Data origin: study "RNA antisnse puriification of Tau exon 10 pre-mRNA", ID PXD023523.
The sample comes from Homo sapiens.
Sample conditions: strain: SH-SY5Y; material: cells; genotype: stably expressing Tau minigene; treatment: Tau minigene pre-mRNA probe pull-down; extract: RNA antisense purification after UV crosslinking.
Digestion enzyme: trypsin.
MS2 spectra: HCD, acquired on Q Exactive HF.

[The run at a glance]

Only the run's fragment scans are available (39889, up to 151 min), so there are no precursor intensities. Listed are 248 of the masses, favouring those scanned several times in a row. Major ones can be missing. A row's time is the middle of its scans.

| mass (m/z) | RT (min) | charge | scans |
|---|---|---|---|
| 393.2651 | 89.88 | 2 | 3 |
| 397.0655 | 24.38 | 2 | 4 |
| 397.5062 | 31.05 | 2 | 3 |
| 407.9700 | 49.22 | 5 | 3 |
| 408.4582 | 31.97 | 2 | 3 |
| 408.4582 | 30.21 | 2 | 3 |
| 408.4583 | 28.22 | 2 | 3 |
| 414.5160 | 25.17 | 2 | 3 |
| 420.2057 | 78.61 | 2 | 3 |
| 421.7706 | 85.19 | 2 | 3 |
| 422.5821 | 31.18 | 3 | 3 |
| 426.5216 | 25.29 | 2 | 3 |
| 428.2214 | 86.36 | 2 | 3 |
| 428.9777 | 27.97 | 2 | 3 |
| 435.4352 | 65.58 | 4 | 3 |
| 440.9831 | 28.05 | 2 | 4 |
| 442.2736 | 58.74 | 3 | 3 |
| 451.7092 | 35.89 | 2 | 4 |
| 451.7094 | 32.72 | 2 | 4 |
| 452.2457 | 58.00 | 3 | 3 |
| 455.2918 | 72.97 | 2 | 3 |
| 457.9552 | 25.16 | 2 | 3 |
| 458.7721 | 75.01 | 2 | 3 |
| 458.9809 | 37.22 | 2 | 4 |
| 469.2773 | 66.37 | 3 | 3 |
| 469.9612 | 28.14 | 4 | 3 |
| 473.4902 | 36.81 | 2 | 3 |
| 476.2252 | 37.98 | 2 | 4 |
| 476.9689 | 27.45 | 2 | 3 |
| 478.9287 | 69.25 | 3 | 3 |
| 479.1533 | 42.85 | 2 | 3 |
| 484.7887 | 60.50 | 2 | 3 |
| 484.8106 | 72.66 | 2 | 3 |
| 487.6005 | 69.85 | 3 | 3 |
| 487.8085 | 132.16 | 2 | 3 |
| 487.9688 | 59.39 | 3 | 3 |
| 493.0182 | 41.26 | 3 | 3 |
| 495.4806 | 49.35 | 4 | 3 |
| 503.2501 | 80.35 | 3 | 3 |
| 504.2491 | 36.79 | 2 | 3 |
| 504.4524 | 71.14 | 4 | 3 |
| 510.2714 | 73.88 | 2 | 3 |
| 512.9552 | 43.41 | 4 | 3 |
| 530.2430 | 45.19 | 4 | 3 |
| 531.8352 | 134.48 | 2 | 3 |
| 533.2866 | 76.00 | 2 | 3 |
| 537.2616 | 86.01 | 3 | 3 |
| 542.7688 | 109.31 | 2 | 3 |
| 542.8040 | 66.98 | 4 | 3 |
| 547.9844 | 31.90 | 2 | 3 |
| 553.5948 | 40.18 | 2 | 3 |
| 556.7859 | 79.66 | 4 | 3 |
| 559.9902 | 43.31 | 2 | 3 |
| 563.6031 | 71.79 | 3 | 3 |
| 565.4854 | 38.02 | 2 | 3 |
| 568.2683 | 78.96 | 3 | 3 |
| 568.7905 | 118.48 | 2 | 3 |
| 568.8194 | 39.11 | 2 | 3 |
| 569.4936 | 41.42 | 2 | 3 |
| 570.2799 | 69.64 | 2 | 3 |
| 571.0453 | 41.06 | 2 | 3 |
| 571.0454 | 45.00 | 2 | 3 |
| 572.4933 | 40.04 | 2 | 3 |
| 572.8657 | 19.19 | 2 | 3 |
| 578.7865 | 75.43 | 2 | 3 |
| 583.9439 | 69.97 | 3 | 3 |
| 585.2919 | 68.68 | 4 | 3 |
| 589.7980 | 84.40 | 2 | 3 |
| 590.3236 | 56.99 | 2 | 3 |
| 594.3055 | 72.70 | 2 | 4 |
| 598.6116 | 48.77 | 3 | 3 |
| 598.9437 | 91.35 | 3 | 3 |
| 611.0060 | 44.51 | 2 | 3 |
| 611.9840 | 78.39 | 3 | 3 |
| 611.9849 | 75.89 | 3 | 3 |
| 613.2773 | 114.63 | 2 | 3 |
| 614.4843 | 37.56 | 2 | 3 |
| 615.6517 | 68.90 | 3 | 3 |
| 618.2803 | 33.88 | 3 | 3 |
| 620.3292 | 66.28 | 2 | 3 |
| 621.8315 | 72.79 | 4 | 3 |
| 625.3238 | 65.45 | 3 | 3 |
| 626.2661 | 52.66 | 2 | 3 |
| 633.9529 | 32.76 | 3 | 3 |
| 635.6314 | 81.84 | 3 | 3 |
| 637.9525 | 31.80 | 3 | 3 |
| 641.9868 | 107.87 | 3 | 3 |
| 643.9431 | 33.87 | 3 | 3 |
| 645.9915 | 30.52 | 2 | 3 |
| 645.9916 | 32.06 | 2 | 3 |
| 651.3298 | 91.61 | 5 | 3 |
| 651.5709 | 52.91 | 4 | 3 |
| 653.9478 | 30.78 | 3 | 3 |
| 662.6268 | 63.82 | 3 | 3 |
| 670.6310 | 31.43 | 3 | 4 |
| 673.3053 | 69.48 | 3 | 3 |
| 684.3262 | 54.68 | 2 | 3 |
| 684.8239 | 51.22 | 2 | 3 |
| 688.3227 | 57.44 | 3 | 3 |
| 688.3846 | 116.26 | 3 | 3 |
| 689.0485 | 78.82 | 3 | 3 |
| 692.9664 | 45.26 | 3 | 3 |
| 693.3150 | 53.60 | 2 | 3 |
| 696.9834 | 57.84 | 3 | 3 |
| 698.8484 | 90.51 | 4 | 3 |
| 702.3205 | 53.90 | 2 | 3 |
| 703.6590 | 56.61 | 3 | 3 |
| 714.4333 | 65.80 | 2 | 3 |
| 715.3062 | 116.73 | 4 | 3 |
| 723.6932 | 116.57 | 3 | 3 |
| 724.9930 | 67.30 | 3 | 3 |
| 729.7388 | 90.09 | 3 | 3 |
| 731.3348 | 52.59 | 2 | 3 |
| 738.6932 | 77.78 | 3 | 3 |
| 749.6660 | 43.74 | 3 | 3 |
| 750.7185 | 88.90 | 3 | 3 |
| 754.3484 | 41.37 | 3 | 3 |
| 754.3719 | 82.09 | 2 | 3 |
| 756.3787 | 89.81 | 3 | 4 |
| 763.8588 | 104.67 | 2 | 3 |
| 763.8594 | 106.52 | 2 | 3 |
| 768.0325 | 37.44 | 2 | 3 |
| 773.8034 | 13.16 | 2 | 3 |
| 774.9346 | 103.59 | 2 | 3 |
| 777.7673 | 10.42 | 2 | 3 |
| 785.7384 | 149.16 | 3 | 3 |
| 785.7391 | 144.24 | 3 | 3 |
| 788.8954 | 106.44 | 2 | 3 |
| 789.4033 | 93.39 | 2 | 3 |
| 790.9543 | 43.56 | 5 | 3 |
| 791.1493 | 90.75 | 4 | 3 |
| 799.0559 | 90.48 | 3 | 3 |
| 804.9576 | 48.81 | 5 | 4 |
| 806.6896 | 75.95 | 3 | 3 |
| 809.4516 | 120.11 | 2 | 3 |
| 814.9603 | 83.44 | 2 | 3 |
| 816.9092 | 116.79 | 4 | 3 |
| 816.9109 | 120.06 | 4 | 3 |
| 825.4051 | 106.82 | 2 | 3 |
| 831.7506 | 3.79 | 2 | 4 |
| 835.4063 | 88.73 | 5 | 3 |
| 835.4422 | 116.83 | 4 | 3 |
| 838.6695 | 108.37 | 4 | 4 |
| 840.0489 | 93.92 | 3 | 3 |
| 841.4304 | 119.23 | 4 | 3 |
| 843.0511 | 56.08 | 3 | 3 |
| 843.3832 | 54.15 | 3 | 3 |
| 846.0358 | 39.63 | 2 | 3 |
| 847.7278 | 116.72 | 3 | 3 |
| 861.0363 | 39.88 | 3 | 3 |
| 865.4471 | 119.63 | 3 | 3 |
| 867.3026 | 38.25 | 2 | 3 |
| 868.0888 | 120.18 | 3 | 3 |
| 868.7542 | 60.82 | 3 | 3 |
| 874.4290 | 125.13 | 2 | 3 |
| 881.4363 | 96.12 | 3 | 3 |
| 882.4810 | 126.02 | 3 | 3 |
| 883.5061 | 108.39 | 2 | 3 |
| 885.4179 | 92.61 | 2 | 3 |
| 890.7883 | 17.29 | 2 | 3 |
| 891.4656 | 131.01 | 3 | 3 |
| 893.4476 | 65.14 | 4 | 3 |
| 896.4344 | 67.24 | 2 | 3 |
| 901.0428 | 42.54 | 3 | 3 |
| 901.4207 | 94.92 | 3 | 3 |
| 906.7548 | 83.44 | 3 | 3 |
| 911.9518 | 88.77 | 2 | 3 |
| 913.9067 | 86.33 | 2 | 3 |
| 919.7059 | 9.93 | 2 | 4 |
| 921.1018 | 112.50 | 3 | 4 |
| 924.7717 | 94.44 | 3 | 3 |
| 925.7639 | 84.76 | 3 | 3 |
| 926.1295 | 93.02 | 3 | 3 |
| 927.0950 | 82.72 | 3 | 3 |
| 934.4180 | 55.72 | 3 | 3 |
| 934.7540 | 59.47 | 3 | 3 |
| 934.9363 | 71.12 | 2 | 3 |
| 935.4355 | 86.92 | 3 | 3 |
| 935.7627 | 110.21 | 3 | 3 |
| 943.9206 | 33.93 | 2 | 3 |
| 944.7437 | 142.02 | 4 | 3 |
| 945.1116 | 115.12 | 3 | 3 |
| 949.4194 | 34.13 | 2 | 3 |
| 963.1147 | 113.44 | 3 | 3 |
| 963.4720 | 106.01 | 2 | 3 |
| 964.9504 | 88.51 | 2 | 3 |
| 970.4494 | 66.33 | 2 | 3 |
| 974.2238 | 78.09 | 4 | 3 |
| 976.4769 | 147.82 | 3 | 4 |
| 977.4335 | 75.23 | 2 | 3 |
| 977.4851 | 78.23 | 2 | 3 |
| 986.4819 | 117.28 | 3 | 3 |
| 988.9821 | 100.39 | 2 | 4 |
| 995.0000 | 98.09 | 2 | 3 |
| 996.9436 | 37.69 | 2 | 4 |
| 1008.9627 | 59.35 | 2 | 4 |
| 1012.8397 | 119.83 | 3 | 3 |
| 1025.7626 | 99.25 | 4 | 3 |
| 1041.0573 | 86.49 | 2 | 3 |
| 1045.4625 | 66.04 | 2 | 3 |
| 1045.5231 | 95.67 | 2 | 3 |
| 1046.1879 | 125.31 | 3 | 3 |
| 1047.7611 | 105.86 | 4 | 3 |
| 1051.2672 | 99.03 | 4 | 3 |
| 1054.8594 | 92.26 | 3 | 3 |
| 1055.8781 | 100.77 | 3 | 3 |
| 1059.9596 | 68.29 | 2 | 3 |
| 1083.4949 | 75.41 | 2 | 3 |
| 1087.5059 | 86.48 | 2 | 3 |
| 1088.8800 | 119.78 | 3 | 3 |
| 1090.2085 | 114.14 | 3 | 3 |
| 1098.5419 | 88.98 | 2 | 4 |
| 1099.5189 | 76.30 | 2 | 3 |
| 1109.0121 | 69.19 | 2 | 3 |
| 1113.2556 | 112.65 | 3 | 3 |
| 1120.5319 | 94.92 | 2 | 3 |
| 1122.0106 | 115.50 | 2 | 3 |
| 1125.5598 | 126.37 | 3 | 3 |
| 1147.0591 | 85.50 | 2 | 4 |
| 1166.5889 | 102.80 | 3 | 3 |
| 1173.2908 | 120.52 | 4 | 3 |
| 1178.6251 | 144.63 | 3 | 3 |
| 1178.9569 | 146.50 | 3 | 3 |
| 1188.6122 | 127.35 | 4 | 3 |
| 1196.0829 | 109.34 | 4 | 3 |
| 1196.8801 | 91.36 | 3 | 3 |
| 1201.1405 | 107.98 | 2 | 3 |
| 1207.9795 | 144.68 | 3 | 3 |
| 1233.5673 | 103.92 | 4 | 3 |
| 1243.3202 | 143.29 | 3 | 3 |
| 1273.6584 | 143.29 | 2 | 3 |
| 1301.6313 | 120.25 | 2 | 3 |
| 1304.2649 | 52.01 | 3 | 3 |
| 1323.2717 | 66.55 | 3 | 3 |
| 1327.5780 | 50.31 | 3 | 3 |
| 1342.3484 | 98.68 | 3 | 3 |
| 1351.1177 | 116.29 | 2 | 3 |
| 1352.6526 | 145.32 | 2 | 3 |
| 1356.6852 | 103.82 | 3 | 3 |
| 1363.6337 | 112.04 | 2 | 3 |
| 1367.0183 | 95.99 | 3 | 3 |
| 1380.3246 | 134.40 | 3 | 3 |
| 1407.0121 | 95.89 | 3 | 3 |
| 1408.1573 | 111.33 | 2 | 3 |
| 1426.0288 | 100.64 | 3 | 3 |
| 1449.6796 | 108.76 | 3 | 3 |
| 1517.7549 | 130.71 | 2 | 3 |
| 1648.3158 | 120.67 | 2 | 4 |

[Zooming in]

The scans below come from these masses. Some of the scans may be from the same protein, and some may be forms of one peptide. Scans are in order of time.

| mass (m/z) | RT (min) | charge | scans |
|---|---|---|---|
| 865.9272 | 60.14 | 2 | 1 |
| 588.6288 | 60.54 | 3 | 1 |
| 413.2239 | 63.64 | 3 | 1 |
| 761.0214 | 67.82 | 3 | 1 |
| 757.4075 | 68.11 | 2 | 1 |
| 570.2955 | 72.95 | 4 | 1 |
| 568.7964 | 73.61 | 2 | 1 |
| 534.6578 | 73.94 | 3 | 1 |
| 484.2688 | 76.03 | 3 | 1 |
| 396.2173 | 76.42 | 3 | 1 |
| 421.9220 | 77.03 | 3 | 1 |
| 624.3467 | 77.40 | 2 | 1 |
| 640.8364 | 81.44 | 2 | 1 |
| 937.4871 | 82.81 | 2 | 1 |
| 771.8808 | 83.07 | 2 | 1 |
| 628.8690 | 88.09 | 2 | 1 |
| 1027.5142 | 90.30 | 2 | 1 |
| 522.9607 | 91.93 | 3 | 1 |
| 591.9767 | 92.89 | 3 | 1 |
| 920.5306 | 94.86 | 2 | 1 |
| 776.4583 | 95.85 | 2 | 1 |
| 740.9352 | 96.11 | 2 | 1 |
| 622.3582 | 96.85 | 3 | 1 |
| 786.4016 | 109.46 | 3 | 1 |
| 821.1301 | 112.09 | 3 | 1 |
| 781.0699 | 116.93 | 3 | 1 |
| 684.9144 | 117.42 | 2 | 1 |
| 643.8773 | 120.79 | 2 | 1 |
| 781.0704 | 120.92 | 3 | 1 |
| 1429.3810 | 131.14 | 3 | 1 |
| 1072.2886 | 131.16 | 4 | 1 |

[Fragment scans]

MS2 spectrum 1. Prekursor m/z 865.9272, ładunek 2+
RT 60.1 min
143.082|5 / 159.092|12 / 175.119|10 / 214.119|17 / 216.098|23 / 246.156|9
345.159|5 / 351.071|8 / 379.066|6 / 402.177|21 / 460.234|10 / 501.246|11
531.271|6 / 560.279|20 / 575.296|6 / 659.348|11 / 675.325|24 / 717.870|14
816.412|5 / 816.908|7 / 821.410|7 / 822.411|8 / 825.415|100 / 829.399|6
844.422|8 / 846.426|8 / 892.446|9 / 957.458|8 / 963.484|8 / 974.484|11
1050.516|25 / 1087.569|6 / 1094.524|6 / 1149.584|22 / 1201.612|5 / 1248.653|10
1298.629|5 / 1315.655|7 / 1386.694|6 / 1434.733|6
Interpretation: AAAMANNLQK(+43.01)GSAGPMR (very likely)
Source protein: RNA-binding protein 39 (RBM39, Q14498)
Assigned peaks:
  675.325 y7
  216.098 internal GSA
  214.119 b3
  974.484 y9
  175.119 y1
  460.234 y4
  846.426 y8
  957.458 y9-NH3
  1315.655 y12
  1087.569 y10
  829.399 y8-NH3
  1386.694 y13
  531.271 y5
  1201.612 y11
  1298.629 y12-NH3
  143.082 b2
  345.159 b4

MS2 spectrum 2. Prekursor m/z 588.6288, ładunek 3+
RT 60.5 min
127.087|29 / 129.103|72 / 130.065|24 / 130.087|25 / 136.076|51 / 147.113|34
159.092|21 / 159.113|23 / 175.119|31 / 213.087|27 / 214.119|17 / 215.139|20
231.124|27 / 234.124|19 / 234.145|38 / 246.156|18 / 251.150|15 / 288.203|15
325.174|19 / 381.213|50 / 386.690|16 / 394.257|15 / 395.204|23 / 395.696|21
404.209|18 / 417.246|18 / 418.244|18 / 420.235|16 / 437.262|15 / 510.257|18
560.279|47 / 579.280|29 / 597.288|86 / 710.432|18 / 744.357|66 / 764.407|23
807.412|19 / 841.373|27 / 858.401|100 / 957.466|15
Interpretation: no reliable match

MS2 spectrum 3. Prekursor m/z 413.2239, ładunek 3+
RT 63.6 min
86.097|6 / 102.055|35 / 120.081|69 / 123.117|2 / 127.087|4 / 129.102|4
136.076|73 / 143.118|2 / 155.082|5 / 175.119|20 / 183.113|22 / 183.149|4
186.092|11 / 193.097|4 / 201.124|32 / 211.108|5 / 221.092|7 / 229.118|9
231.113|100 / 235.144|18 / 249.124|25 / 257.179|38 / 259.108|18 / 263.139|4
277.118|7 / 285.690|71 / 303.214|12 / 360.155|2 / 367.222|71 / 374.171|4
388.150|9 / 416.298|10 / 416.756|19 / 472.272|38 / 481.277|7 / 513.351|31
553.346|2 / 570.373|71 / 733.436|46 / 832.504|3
Interpretation: EFEVYGPIKR (near certain)
Source protein: U1 small nuclear ribonucleoprotein 70 kDa (SNRNP70, P08621)
Assigned peaks:
  136.076 Imm-Y
  570.373 y5
  285.690 y5²⁺
  367.222 y6²⁺
  120.081 Imm-F
  733.436 y6
  472.272 y8-H2O²⁺
  257.179 y4²⁺
  102.055 a1
  201.124 internal EV-CO
  513.351 y4
  249.124 a2
  175.119 y1
  416.756 y7²⁺
  235.144 internal VY-CO
  259.108 b2-H2O
  303.214 y2
  416.298 y3
  388.150 b3-H2O
  229.118 internal EV
  277.118 b2
  481.277 y8²⁺
  221.092 internal YG
  86.097 Imm-L/I
  155.082 internal GP
  211.108 internal EV-H2O
  263.139 internal VY
  127.087 internal GP-CO
  193.097 internal YG-CO
  832.504 y7
  553.346 y5-NH3

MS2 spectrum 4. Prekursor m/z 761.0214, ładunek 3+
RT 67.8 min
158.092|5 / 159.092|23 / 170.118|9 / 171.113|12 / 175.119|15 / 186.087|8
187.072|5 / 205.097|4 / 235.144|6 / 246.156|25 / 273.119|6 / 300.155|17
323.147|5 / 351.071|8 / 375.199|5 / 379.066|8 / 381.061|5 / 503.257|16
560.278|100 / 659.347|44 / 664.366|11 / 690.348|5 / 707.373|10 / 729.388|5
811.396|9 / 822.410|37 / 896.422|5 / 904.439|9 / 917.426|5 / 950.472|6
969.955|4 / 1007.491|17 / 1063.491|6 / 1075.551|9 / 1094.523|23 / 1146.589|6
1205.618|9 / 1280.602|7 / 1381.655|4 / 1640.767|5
Interpretation: unknown

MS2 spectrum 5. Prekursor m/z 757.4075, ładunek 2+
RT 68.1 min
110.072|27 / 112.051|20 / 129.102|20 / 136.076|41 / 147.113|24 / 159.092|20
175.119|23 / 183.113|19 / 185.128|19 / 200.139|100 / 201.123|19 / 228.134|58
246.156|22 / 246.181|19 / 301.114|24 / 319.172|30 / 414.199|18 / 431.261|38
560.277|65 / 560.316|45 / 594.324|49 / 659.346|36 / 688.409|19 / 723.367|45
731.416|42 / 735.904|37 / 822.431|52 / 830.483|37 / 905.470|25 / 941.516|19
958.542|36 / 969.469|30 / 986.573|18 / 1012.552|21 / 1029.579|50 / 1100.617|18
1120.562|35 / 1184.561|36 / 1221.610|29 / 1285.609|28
Interpretation: LANDAAQVK(+43.01)GAIGSR (very likely)
Source protein: ATP-dependent translocase ABCB1 (ABCB1, P08183)
Assigned peaks:
  1029.579 y10
  560.316 y6
  731.416 y7
  830.483 y8
  958.542 y9
  319.172 y3
  301.114 internal AND
  175.119 y1
  1012.552 y10-NH3
  941.516 y9-NH3
  185.128 b2
  414.199 b4
  1100.617 y11

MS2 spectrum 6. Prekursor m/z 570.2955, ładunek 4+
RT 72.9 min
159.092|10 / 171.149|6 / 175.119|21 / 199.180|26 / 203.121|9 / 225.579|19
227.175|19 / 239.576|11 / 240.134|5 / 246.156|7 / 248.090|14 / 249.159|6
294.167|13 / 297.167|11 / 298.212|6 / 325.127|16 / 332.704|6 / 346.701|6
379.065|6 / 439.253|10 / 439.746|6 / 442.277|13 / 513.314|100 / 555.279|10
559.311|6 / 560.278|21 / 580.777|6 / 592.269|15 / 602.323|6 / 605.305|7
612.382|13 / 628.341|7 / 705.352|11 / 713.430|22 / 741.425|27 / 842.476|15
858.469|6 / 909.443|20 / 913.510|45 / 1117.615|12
Interpretation: no confident match

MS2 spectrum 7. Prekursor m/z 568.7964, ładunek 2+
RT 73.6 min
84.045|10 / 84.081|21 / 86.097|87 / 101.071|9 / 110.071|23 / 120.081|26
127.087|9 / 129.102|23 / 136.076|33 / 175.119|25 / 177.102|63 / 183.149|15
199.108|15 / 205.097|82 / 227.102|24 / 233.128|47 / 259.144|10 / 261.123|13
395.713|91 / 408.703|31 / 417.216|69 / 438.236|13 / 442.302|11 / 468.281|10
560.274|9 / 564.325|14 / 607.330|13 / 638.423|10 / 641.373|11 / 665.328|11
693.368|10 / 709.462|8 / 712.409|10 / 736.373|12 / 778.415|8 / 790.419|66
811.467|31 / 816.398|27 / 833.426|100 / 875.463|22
Interpretation: GFVPEK(+43.01)NFR (very likely)
Source protein: Thyroid hormone receptor-associated protein 3 (THRAP3, Q9Y2W1)
Assigned peaks:
  833.426 y6
  205.097 b2
  417.216 y6²⁺
  177.102 a2
  408.703 y6-NH3²⁺
  816.398 y6-NH3
  120.081 Imm-F
  175.119 y1
  227.102 internal PE
  199.108 internal PE-CO
  607.330 y4
  736.373 y5
  84.045 Imm-E-H2O

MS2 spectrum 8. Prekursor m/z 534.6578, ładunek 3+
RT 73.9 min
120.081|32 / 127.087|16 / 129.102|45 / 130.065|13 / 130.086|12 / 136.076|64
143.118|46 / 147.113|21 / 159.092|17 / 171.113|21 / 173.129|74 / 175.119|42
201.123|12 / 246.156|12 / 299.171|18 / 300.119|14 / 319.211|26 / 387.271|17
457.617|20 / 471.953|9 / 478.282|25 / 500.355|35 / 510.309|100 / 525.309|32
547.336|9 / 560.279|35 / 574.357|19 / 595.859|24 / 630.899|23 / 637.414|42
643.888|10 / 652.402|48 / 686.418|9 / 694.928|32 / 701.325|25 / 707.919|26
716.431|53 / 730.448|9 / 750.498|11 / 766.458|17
Interpretation: AVQLK(+43.01)PRPPQGLVR (very likely)
Source protein: Mannosyl-oligosaccharide glucosidase (MOGS, Q13724)
Assigned peaks:
  510.309 y9²⁺
  716.431 y12²⁺
  652.402 y11²⁺
  143.118 a2
  175.119 y1
  707.919 y12-NH3²⁺
  595.859 y10²⁺
  171.113 b2
  299.171 b3
  766.458 y7
  387.271 y3
  643.888 y11-NH3²⁺

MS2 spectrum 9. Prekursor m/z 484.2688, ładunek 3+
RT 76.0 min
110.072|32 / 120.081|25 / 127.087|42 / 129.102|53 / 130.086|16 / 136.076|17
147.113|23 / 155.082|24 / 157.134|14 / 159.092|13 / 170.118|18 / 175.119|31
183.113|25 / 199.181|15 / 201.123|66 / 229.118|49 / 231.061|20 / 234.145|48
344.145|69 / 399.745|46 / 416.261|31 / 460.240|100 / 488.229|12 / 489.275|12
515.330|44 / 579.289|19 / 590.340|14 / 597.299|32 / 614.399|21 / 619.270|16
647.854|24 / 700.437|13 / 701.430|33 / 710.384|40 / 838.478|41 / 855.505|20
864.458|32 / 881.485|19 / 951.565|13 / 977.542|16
Interpretation: IDDLIK(+43.01)LHPESK (toss-up); (+43.01)-IDDLIKLHPESK (long shot)
Source protein: T-complex protein 1 subunit alpha (TCP1, P17987), if the peptide is right
Assigned peaks (best match):
  460.240 y4
  344.145 b3
  201.123 a2
  129.102 y1-H2O
  229.118 b2
  234.145 y2
  710.384 y6
  110.072 Imm-H
  864.458 y7-NH3
  597.299 y5
  147.113 y1
  231.061 internal DD
  579.289 y5-H2O
  881.485 y7
  130.086 y1-NH3
  977.542 y8-NH3
  489.275 y8-NH3²⁺

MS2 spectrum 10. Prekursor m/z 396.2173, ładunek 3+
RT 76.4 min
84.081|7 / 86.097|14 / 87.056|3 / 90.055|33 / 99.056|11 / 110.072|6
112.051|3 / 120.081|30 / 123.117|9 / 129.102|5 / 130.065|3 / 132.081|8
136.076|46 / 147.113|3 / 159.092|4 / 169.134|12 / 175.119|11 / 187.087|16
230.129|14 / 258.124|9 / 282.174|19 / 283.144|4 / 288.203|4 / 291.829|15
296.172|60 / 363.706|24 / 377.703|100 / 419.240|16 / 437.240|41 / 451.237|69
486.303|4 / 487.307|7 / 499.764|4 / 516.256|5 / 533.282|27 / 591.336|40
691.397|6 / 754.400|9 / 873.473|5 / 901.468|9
Interpretation: SRLPHYFPVA (near certain)
Source protein: ADP-ribose glycohydrolase MACROD1 (MACROD1, Q9BQ69)
Assigned peaks:
  377.703 b6²⁺
  451.237 b7²⁺
  296.172 b5²⁺
  136.076 Imm-Y
  591.336 b5
  90.055 y1
  120.081 Imm-F
  86.097 Imm-L/I
  901.468 b7
  754.400 b6
  110.072 Imm-H
  873.473 a7
  499.764 b8²⁺

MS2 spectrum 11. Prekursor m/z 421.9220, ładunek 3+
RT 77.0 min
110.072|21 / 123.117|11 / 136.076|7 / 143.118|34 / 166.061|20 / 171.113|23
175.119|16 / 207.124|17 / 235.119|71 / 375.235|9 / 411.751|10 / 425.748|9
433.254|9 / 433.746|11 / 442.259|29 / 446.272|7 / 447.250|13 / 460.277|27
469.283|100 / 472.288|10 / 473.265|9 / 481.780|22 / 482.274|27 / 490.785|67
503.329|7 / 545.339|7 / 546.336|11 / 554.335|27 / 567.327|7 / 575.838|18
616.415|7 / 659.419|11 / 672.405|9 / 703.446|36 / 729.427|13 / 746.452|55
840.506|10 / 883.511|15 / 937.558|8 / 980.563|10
Interpretation: IGLPHSIK(+43.01)LSR (likely)
Source protein: RNA-binding protein 39 (RBM39, Q14498), if the peptide is right
Assigned peaks:
  235.119 internal PH
  490.785 y8²⁺
  746.452 y6
  143.118 a2
  442.259 y7²⁺
  482.274 y8-NH3²⁺
  171.113 b2
  481.780 y8-H2O²⁺
  110.072 Imm-H
  575.838 y10²⁺
  207.124 internal PH-CO
  175.119 y1
  883.511 y7
  729.427 y6-NH3
  433.746 y7-NH3²⁺
  659.419 y5
  546.336 y4
  980.563 y8
  433.254 y7-H2O²⁺
  375.235 y3
  567.327 y10-NH3²⁺

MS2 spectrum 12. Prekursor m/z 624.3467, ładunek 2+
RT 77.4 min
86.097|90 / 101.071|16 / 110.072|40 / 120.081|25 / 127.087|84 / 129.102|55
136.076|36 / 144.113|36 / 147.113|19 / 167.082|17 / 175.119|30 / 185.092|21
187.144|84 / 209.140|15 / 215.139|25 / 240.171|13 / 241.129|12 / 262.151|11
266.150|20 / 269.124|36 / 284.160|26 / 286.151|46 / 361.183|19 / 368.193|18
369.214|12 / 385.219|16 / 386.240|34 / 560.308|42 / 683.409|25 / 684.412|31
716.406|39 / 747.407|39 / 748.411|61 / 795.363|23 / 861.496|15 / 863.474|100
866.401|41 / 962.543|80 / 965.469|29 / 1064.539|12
Interpretation: NK(+43.01)VFGLQGVSR (likely); (+43.01)-NKVFGLQGVSR (long shot)
Source protein: Dihydropyrimidinase-related protein 1 (CRMP1, Q14194)
Assigned peaks (best match):
  863.474 y8
  86.097 Imm-L/I
  962.543 y9
  286.151 b2
  716.406 y7
  269.124 b2-NH3
  175.119 y1
  120.081 Imm-F
  368.193 b3-NH3
  385.219 b3
  101.071 Imm-Q
  262.151 y2

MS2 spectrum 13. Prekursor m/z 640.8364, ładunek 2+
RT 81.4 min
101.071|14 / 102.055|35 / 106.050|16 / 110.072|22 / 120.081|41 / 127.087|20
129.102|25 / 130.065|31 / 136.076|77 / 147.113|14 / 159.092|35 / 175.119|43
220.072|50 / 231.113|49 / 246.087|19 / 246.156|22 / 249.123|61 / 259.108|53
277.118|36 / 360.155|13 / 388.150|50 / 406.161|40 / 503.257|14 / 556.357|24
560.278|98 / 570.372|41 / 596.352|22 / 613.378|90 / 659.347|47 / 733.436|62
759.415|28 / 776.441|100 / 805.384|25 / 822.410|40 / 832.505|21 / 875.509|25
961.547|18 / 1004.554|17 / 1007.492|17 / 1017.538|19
Against scan 3, this peptide measures about 43.01 Da heavier. The peaks in common include scan 3's b2 and y1. Moved by the same mass: that scan's y4 to 556.357, y5 to 613.378, y6 to 776.441, y7 to 875.509.
Interpretation: EFEVYGPIK(+43.01)R (very likely)
Source protein: U1 small nuclear ribonucleoprotein 70 kDa (SNRNP70, P08621)
Assigned peaks:
  776.441 y6
  613.378 y5
  136.076 Imm-Y
  249.123 a2
  259.108 b2-H2O
  388.150 b3-H2O
  175.119 y1
  120.081 Imm-F
  406.161 b3
  277.118 b2
  102.055 a1
  759.415 y6-NH3
  875.509 y7
  556.357 y4
  596.352 y5-NH3
  1004.554 y8

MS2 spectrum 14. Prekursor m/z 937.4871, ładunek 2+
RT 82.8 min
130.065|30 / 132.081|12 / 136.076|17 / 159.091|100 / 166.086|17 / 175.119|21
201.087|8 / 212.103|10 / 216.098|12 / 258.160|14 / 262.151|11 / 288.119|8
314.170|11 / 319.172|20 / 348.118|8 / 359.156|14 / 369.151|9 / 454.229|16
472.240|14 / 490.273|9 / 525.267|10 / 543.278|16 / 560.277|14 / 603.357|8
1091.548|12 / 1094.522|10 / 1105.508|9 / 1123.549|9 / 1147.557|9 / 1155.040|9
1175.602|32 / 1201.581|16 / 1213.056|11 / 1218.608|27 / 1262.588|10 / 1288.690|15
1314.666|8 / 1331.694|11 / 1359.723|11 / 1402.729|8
Interpretation: ASAELALGENSEVLK(+43.01)SGR (toss-up)
Source protein: Aspartate aminotransferase, mitochondrial (GOT2, P00505), if the peptide is right
Assigned peaks:
  1218.608 y11
  175.119 y1
  319.172 y3
  454.229 b5-H2O
  1201.581 y11-NH3
  543.278 b6
  359.156 b4
  472.240 b5
  1331.694 y12
  314.170 internal AEL
  212.103 b3-H2O
  525.267 b6-H2O
  490.273 y4
  1314.666 y12-NH3
  288.119 internal SAE
  1402.729 y13
  603.357 y5

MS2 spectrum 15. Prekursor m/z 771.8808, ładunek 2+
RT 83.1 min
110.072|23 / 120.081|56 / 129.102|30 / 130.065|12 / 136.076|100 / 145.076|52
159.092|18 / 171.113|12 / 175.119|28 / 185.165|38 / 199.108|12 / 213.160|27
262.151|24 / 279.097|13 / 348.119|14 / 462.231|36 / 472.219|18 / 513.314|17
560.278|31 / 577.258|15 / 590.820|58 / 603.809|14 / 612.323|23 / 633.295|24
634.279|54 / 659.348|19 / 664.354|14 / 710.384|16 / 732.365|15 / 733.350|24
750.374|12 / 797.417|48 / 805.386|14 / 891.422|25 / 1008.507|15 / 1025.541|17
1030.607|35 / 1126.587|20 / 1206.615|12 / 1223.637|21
Interpretation: GDFPTGK(+43.01)SSFSITR (toss-up)
Source protein: Thyroid hormone receptor-associated protein 3 (THRAP3, Q9Y2W1), if the peptide is right
Assigned peaks:
  120.081 Imm-F
  797.417 y7
  175.119 y1
  612.323 y11²⁺
  1223.637 y11
  1126.587 y10
  1025.541 y9
  710.384 y6
  1008.507 y9-NH3
  603.809 y11-NH3²⁺
  1206.615 y11-NH3

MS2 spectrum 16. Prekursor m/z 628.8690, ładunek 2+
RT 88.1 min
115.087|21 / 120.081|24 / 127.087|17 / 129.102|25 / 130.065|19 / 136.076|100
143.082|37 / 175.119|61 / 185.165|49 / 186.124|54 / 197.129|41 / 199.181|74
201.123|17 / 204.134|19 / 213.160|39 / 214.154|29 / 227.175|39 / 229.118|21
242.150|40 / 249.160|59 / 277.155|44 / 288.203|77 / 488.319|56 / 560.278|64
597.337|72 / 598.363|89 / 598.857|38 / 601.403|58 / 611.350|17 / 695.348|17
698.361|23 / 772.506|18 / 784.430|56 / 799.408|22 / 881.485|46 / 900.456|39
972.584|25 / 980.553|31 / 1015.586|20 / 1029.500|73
Interpretation: QLNEK(+43.01)ISLLR (very likely)
Source protein: ADP-ribose glycohydrolase MACROD1 (MACROD1, Q9BQ69)
Assigned peaks:
  288.203 y2
  175.119 y1
  601.403 y5
  488.319 y4
  242.150 b2
  214.154 a2
  1015.586 y8
  772.506 y6

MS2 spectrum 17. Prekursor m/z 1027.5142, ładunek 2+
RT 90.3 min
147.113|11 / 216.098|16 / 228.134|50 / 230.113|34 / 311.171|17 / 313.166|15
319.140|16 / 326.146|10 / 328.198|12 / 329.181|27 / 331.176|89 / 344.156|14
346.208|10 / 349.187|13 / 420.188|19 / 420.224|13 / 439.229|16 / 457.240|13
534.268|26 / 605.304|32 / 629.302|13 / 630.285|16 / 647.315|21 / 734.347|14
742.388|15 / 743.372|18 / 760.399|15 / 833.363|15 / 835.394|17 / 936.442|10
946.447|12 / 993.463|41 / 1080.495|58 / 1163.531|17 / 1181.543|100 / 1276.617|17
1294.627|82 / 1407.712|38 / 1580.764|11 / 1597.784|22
Interpretation: no reliable match

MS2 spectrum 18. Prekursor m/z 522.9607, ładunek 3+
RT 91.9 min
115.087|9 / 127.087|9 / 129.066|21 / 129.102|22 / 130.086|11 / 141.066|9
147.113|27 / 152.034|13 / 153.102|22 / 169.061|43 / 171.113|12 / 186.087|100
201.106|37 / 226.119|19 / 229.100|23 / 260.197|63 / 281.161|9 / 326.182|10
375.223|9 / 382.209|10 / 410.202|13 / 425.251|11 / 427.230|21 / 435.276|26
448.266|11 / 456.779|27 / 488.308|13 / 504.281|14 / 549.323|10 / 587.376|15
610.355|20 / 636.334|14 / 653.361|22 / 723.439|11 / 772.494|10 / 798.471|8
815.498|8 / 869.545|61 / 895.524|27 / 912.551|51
Interpretation: GQIGAPMPGK(+43.01)VIDIK (very likely)
Source protein: Pyruvate carboxylase, mitochondrial (PC, P11498)
Assigned peaks:
  186.087 b2
  260.197 y2
  912.551 y8
  169.061 b2-NH3
  201.106 internal PM-CO
  895.524 y8-NH3
  456.779 y8²⁺
  147.113 y1
  229.100 internal PM
  653.361 internal PGK(+43.01)VID
  129.102 y1-H2O
  427.230 b5
  129.066 internal GA
  226.119 internal GAP
  587.376 y5
  488.308 y4
  410.202 b5-NH3
  171.113 internal IG
  130.086 y1-NH3
  425.251 internal PGK(+43.01)V
  448.266 y8-NH3²⁺
  326.182 internal PGK(+43.01)
  281.161 b3-H2O
  375.223 y3
  815.498 y7
  798.471 y7-NH3

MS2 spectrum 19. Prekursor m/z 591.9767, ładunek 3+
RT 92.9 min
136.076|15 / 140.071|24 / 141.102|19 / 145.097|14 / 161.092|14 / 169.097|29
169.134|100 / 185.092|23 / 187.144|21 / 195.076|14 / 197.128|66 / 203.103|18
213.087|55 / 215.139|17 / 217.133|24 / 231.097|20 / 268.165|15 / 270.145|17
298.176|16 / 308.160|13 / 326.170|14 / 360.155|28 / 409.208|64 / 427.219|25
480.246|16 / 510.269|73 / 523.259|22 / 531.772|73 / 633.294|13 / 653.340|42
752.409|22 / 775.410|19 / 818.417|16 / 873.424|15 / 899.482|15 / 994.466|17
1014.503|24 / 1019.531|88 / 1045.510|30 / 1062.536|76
Interpretation: ETITAPVPFDFTHK(+43.01)K (long shot); ETITAPVPFDFTHKK(+43.01) (long shot)
Source protein: Elongation factor G, mitochondrial (GFM1, Q96RP9), if the peptide is right
Assigned peaks (best match):
  1062.536 y8
  531.772 y8²⁺
  213.087 b2-H2O
  1045.510 y8-NH3
  360.155 internal PFD
  427.219 b4-H2O
  523.259 y8-NH3²⁺
  231.097 b2
  203.103 a2
  270.145 internal TAP
  818.417 y6
  268.165 internal APV
  326.170 b3-H2O

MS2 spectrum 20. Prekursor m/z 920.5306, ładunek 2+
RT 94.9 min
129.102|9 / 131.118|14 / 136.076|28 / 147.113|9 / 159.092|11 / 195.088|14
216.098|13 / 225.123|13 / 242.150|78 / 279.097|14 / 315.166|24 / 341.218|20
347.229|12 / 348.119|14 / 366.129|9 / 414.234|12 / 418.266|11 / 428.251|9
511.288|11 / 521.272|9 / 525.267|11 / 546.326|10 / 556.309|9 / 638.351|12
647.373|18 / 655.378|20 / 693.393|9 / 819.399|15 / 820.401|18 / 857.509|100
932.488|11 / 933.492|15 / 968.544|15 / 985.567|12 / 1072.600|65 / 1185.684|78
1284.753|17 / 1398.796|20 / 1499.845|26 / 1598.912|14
Interpretation: LQVTNVLSQPLTQATVK (near certain)
Source protein: Dolichyl-diphosphooligosaccharide--protein glycosyltransferase subunit 2 (RPN2, P04844)
Assigned peaks:
  857.509 y8
  242.150 b2
  1185.684 y11
  1072.600 y10
  1499.845 y14
  315.166 internal VTN
  655.378 b6
  341.218 b3
  1398.796 y13
  647.373 y6
  1284.753 y12
  968.544 y9-NH3
  1598.912 y15
  216.098 internal TN
  225.123 b2-NH3
  985.567 y9
  638.351 b6-NH3
  347.229 y3
  414.234 internal VTNV
  511.288 internal PLTQA
  418.266 y4
  546.326 y5
  428.251 internal TNVL
  147.113 y1
  556.309 b5
  129.102 y1-H2O

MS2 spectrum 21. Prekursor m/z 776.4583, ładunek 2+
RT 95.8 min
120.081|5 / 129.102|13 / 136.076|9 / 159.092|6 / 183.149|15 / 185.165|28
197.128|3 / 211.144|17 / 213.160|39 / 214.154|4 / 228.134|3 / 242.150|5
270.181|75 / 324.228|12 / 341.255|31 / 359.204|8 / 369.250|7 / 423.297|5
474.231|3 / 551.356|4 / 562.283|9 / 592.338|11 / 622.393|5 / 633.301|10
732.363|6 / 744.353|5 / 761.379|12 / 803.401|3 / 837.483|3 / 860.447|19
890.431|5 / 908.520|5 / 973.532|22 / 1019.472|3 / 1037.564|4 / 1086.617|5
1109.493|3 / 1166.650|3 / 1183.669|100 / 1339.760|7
Interpretation: VLGVPIIVQASQAEK (near certain)
Source protein: RNA-binding protein 39 (RBM39, Q14498)
Assigned peaks:
  1183.669 y11
  270.181 b3
  213.160 b2
  341.255 a4
  185.165 a2
  973.532 y9
  860.447 y8
  211.144 internal PI
  183.149 internal PI-CO
  129.102 y1-H2O
  761.379 y7
  324.228 internal PII
  592.338 y11²⁺
  562.283 y5
  1339.760 y13
  369.250 b4
  1086.617 y10
  423.297 internal VPII
  622.393 internal PIIVQA
  744.353 y7-NH3
  551.356 internal PIIVQ
  228.134 internal VQ
  197.128 internal VP
  1166.650 y11-NH3

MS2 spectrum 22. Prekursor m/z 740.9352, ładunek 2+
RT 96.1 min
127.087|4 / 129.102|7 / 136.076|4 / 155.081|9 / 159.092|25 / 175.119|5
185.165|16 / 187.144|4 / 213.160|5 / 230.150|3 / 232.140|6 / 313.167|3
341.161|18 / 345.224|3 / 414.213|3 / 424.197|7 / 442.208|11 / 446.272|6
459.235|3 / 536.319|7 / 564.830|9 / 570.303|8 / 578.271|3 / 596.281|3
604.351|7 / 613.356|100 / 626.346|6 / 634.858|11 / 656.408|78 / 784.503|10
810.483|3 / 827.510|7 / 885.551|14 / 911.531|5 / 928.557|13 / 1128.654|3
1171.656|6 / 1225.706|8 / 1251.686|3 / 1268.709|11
Interpretation: none found

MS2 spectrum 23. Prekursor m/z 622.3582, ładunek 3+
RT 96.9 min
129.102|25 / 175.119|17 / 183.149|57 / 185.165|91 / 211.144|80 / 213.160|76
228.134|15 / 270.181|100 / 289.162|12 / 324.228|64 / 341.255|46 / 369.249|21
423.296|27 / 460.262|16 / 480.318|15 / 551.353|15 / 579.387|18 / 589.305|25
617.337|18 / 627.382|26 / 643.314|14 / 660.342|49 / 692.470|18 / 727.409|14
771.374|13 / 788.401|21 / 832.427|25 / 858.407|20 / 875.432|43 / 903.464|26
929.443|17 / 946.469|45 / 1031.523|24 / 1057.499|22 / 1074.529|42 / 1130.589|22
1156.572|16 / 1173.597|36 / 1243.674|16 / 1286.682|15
Against scan 21, the neutral mass is about 313.15 Da heavier. Shared peaks include scan 21's b2, b3 and b4. Moved by the same mass: that scan's y5 to 875.432 (y7 here), y7 to 1074.529 (y9 here), y8 to 1173.597 (y10 here), y9 to 1286.682 (y11 here).
Interpretation: VLGVPIIVQASQAEK(+43.01)NR (very likely)
Source protein: RNA-binding protein 39 (RBM39, Q14498)
Assigned peaks:
  270.181 b3
  185.165 a2
  211.144 internal PI
  213.160 b2
  324.228 internal PII
  183.149 internal PI-CO
  660.342 y5
  341.255 a4
  946.469 y8
  875.432 y7
  1074.529 y9
  1173.597 y10
  423.296 internal VPII
  589.305 y4
  1057.499 y9-NH3
  369.249 b4
  788.401 y6
  858.407 y7-NH3
  692.470 b7
  579.387 b6
  929.443 y8-NH3
  175.119 y1
  1156.572 y10-NH3
  460.262 y3
  1286.682 y11
  551.353 internal PIIVQ
  228.134 internal VQ
  643.314 y5-NH3
  771.374 y6-NH3
  289.162 y2

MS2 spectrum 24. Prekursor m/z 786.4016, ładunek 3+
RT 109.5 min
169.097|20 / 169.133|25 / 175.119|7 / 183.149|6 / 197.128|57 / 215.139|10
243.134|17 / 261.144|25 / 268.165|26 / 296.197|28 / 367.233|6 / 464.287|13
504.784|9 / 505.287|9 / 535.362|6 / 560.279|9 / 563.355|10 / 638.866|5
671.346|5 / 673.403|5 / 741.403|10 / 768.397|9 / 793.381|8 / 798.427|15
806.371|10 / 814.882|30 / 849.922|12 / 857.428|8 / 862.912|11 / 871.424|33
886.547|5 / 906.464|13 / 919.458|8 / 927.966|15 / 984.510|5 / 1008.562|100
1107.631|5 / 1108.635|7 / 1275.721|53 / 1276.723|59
Interpretation: K(+43.01)VHVTKDM(+15.99)TLEGDDLILEIE (long shot); KVHVTK(+43.01)DM(+15.99)TLEGDDLILEIE (long shot)
Source protein: Pyruvate carboxylase, mitochondrial (PC, P11498), if the peptide is right
Assigned peaks (best match):
  871.424 b15²⁺
  814.882 b14²⁺
  261.144 y2
  243.134 y2-H2O
  927.966 b16²⁺
  862.912 b15-NH3²⁺
  806.371 b14-NH3²⁺
  919.458 b16-NH3²⁺
  671.346 b11²⁺
  984.510 b17²⁺

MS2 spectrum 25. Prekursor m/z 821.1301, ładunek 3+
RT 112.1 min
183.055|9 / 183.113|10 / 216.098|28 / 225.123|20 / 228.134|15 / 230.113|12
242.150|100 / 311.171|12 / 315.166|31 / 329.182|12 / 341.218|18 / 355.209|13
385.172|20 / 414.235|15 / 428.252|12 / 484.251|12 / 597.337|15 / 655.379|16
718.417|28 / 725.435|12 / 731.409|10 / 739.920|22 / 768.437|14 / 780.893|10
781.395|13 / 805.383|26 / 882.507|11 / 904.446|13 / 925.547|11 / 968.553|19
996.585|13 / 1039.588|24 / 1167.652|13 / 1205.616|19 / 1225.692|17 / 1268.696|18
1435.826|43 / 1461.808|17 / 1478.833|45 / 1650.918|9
Against scan 20, this peptide measures about 621.32 Da heavier. The peaks in common include scan 20's b2, b3 and b6. Moved by the same mass: that scan's y1 to 768.437 (y6 here), y3 to 968.553 (y8 here), y4 to 1039.588 (y9 here), y5 to 1167.652 (y10 here), y6 to 1268.696 (y11 here).
Interpretation: LQVTNVLSQPLTQATVK(+43.01)LEHAK (very likely)
Source protein: Dolichyl-diphosphooligosaccharide--protein glycosyltransferase subunit 2 (RPN2, P04844)
Assigned peaks:
  242.150 b2
  1478.833 y13
  315.166 internal VTN
  216.098 internal TN
  1039.588 y9
  739.920 y13²⁺
  225.123 b2-NH3
  968.553 y8
  1268.696 y11
  341.218 b3
  1461.808 y13-NH3
  655.379 b6
  228.134 internal QV
  597.337 y5
  414.235 internal K(+43.01)LE
  768.437 y6
  355.209 y3
  1167.652 y10
  484.251 y4
  311.171 internal QVT-H2O
  428.252 internal TNVL
  329.182 internal QVT
  230.113 internal TQ
  731.409 y13-NH3²⁺

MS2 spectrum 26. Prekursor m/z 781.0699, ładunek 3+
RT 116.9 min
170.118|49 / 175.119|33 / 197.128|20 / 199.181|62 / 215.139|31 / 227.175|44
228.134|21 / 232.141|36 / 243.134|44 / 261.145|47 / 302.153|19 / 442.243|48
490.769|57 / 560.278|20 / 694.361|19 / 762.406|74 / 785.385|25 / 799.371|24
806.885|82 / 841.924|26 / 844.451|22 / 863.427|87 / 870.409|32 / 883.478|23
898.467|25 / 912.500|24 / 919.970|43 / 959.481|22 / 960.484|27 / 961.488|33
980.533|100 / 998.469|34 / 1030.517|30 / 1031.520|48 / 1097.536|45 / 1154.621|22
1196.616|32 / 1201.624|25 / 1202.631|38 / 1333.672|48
Interpretation: K(+43.01)VHVTKDMTLEGDDLILEIE (long shot); KVHVTK(+43.01)DMTLEGDDLILEIE (long shot)
Source protein: Pyruvate carboxylase, mitochondrial (PC, P11498), if the peptide is right
Assigned peaks (best match):
  863.427 b15²⁺
  806.885 b14²⁺
  261.145 y2
  243.134 y2-H2O
  919.970 b16²⁺

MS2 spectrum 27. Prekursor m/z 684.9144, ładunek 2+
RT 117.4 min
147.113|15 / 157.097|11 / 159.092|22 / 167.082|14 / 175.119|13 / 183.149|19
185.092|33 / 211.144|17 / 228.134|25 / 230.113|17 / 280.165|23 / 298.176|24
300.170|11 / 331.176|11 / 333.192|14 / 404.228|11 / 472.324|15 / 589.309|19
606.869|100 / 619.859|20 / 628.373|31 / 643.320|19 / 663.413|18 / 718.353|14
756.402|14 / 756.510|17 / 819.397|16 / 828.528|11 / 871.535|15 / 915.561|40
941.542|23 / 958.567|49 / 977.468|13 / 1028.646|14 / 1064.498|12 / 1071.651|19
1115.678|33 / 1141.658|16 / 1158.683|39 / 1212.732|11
Interpretation: IPSISDLK(+43.01)LAIR (very likely)
Source protein: Elongation factor G, mitochondrial (GFM1, Q96RP9)
Assigned peaks:
  958.567 y8
  1158.683 y10
  628.373 y11²⁺
  298.176 b3
  941.542 y8-NH3
  280.165 b3-H2O
  619.859 y11-NH3²⁺
  183.149 a2
  1071.651 y9
  756.510 y6
  211.144 b2
  1141.658 y10-NH3
  871.535 y7
  472.324 y4
  175.119 y1

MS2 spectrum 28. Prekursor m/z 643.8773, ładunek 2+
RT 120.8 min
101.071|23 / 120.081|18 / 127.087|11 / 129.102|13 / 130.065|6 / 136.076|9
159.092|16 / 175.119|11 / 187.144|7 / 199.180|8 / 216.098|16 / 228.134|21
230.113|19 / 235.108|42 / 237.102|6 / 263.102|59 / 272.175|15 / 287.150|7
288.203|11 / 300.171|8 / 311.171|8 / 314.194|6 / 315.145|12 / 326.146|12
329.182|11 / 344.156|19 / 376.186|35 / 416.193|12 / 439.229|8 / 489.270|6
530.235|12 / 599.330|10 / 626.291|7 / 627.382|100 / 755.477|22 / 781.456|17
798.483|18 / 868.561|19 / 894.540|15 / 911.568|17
Interpretation: DFLLK(+43.01)PELLR (very likely)
Source protein: ATP-dependent RNA helicase DDX39A (DDX39A, O00148) (or a close relative)
Assigned peaks:
  627.382 y5
  263.102 b2
  235.108 a2
  376.186 b3
  120.081 Imm-F
  798.483 y6
  911.568 y7
  781.456 y6-NH3
  894.540 y7-NH3
  175.119 y1
  288.203 y2
  489.270 b4
  314.194 y5²⁺

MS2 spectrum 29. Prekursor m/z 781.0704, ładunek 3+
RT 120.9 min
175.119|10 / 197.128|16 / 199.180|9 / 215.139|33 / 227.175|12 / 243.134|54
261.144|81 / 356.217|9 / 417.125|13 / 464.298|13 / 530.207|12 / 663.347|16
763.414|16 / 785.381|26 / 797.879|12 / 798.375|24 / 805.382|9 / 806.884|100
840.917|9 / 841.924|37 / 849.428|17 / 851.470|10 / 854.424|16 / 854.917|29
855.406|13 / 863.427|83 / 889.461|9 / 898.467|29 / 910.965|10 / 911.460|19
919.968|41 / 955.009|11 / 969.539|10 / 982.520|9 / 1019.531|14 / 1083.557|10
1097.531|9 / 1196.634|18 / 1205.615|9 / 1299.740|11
Interpretation: KVHVTK(+43.01)DMTLEGDDLILEIE (likely); K(+43.01)VHVTKDMTLEGDDLILEIE (long shot)
Source protein: Pyruvate carboxylase, mitochondrial (PC, P11498)
Assigned peaks (best match):
  806.884 b14²⁺
  863.427 b15²⁺
  261.144 y2
  243.134 y2-H2O
  919.968 b16²⁺
  215.139 internal TL
  854.917 b15-NH3²⁺
  798.375 b14-NH3²⁺
  911.460 b16-NH3²⁺
  1196.634 b10
  197.128 internal TL-H2O
  663.347 b11²⁺
  854.424 b15-H2O²⁺
  464.298 b4
  417.125 internal EGDD
  227.175 internal LI
  797.879 b14-H2O²⁺
  851.470 b7
  910.965 b16-H2O²⁺
  1083.557 b9
  982.520 b8
  356.217 internal ILE
  199.180 internal LI-CO

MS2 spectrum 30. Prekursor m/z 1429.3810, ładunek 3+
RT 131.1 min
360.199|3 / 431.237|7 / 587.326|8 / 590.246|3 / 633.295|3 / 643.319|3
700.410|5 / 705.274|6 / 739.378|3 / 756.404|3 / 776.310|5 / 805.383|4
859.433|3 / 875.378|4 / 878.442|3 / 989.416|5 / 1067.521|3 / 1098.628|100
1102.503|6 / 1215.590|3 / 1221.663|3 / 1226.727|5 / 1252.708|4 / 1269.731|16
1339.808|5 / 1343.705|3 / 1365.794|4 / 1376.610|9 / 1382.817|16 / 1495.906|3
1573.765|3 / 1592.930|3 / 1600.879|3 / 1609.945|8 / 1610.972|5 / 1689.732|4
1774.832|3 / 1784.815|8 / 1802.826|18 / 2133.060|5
Interpretation: IDSYQEPFTHSAPESIPDTFEDAVNILK(+43.01)PSTIIGVAGAGR (toss-up)
Source protein: NAD-dependent malic enzyme, mitochondrial (ME2, P23368), if the peptide is right
Assigned peaks:
  1098.628 y12
  1802.826 b16
  1269.731 y13
  1382.817 y14
  1376.610 b12
  1609.945 y16
  1784.815 b16-H2O
  587.326 y7
  431.237 y5
  705.274 internal PDTFED
  700.410 y8
  1252.708 y13-NH3
  1365.794 y14-NH3
  1689.732 b15
  1774.832 a16
  360.199 y4
  590.246 b5-NH3
  1495.906 y15
  1592.930 y16-NH3

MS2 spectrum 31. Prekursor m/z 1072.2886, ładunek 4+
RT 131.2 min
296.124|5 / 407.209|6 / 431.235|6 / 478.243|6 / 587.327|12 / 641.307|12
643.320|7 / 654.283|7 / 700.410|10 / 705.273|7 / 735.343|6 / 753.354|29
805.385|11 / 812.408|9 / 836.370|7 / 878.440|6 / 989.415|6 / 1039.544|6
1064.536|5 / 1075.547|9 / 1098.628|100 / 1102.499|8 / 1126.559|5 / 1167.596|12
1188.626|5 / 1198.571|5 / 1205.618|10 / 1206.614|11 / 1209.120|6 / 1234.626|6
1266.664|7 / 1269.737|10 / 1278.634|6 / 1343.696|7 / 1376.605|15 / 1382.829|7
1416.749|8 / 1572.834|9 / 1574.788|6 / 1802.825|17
Interpretation: IDSYQEPFTHSAPESIPDTFEDAVNILK(+43.01)PSTIIGVAGAGR (toss-up)
Source protein: NAD-dependent malic enzyme, mitochondrial (ME2, P23368), if the peptide is right
Assigned peaks:
  1098.628 y12
  1802.825 b16
  1376.605 b12
  587.327 y7
  641.307 internal PFTHSA
  1269.737 y13
  700.410 y8
  1382.829 y14
  836.370 b15-H2O²⁺
  705.273 internal PDTFED
  431.235 y5

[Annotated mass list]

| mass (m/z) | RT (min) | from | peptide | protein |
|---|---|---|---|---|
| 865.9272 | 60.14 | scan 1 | AAAMANNLQK(+43.01)GSAGPMR | RBM39 |
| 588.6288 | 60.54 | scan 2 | unassigned | - |
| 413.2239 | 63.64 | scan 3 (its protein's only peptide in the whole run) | EFEVYGPIKR | SNRNP70 (rests on one peptide) |
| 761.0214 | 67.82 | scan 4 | unassigned | - |
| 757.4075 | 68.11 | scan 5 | LANDAAQVK(+43.01)GAIGSR | ABCB1 |
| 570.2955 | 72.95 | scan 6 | unassigned | - |
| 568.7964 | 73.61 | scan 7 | GFVPEK(+43.01)NFR | THRAP3 |
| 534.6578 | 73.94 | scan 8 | AVQLK(+43.01)PRPPQGLVR | MOGS |
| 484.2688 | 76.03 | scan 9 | IDDLIK(+43.01)LHPESK (uncertain) | TCP1, if the peptide is right |
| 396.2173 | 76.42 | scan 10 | SRLPHYFPVA | MACROD1 |
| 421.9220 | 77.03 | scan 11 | IGLPHSIK(+43.01)LSR (uncertain) | RBM39, if the peptide is right |
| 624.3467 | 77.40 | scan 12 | NK(+43.01)VFGLQGVSR (site uncertain) | CRMP1 |
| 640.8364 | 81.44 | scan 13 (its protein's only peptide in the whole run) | EFEVYGPIK(+43.01)R | SNRNP70 (rests on one peptide) |
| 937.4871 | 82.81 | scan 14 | ASAELALGENSEVLK(+43.01)SGR (only a guess) | GOT2, if the peptide is right |
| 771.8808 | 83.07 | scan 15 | GDFPTGK(+43.01)SSFSITR (only a guess) | THRAP3, if the peptide is right |
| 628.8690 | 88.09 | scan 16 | QLNEK(+43.01)ISLLR | MACROD1 |
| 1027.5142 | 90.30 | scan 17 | unassigned | - |
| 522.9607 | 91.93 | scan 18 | GQIGAPMPGK(+43.01)VIDIK | PC |
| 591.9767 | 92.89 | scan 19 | ETITAPVPFDFTHK(+43.01)K (only a guess) | GFM1, if the peptide is right |
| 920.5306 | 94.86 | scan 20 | LQVTNVLSQPLTQATVK | RPN2 |
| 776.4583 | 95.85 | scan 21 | VLGVPIIVQASQAEK | RBM39 |
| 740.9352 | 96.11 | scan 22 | unassigned | - |
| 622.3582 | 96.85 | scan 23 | VLGVPIIVQASQAEK(+43.01)NR | RBM39 |
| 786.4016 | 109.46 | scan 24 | K(+43.01)VHVTKDM(+15.99)TLEGDDLILEIE (only a guess) | PC, if the peptide is right |
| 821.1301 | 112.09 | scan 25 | LQVTNVLSQPLTQATVK(+43.01)LEHAK | RPN2 |
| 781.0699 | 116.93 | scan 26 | K(+43.01)VHVTKDMTLEGDDLILEIE (only a guess) | PC, if the peptide is right |
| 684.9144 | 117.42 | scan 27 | IPSISDLK(+43.01)LAIR | GFM1 |
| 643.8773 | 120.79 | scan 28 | DFLLK(+43.01)PELLR | DDX39A (or a close relative) |
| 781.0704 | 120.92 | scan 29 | KVHVTK(+43.01)DMTLEGDDLILEIE (site uncertain) | PC |
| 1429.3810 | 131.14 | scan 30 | IDSYQEPFTHSAPESIPDTFEDAVNILK(+43.01)PSTIIGVAGAGR (only a guess) | ME2, if the peptide is right |
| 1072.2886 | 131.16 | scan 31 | IDSYQEPFTHSAPESIPDTFEDAVNILK(+43.01)PSTIIGVAGAGR (only a guess) | ME2, if the peptide is right |

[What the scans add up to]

- Scans 1, 21 and 23: 3 peptides of RNA-binding protein 39 (RBM39, Q14498). These scans cover residues 218-251 of its 530 residues. Scan 11 may belong here too.
- Scans 10 and 16: 2 peptides of ADP-ribose glycohydrolase MACROD1 (MACROD1, Q9BQ69). These scans cover residues 149-158 and 316-325 of its 325 residues.
- Scans 18 and 29: 2 peptides of Pyruvate carboxylase, mitochondrial (PC, P11498). These scans cover residues 1110-1124 and 1159-1178 of its 1178 residues. Scans 24 and 26 may belong here too.
- Scans 20 and 25: 2 peptides of Dolichyl-diphosphooligosaccharide--protein glycosyltransferase subunit 2 (RPN2, P04844). These scans cover residues 290-311 of its 631 residues.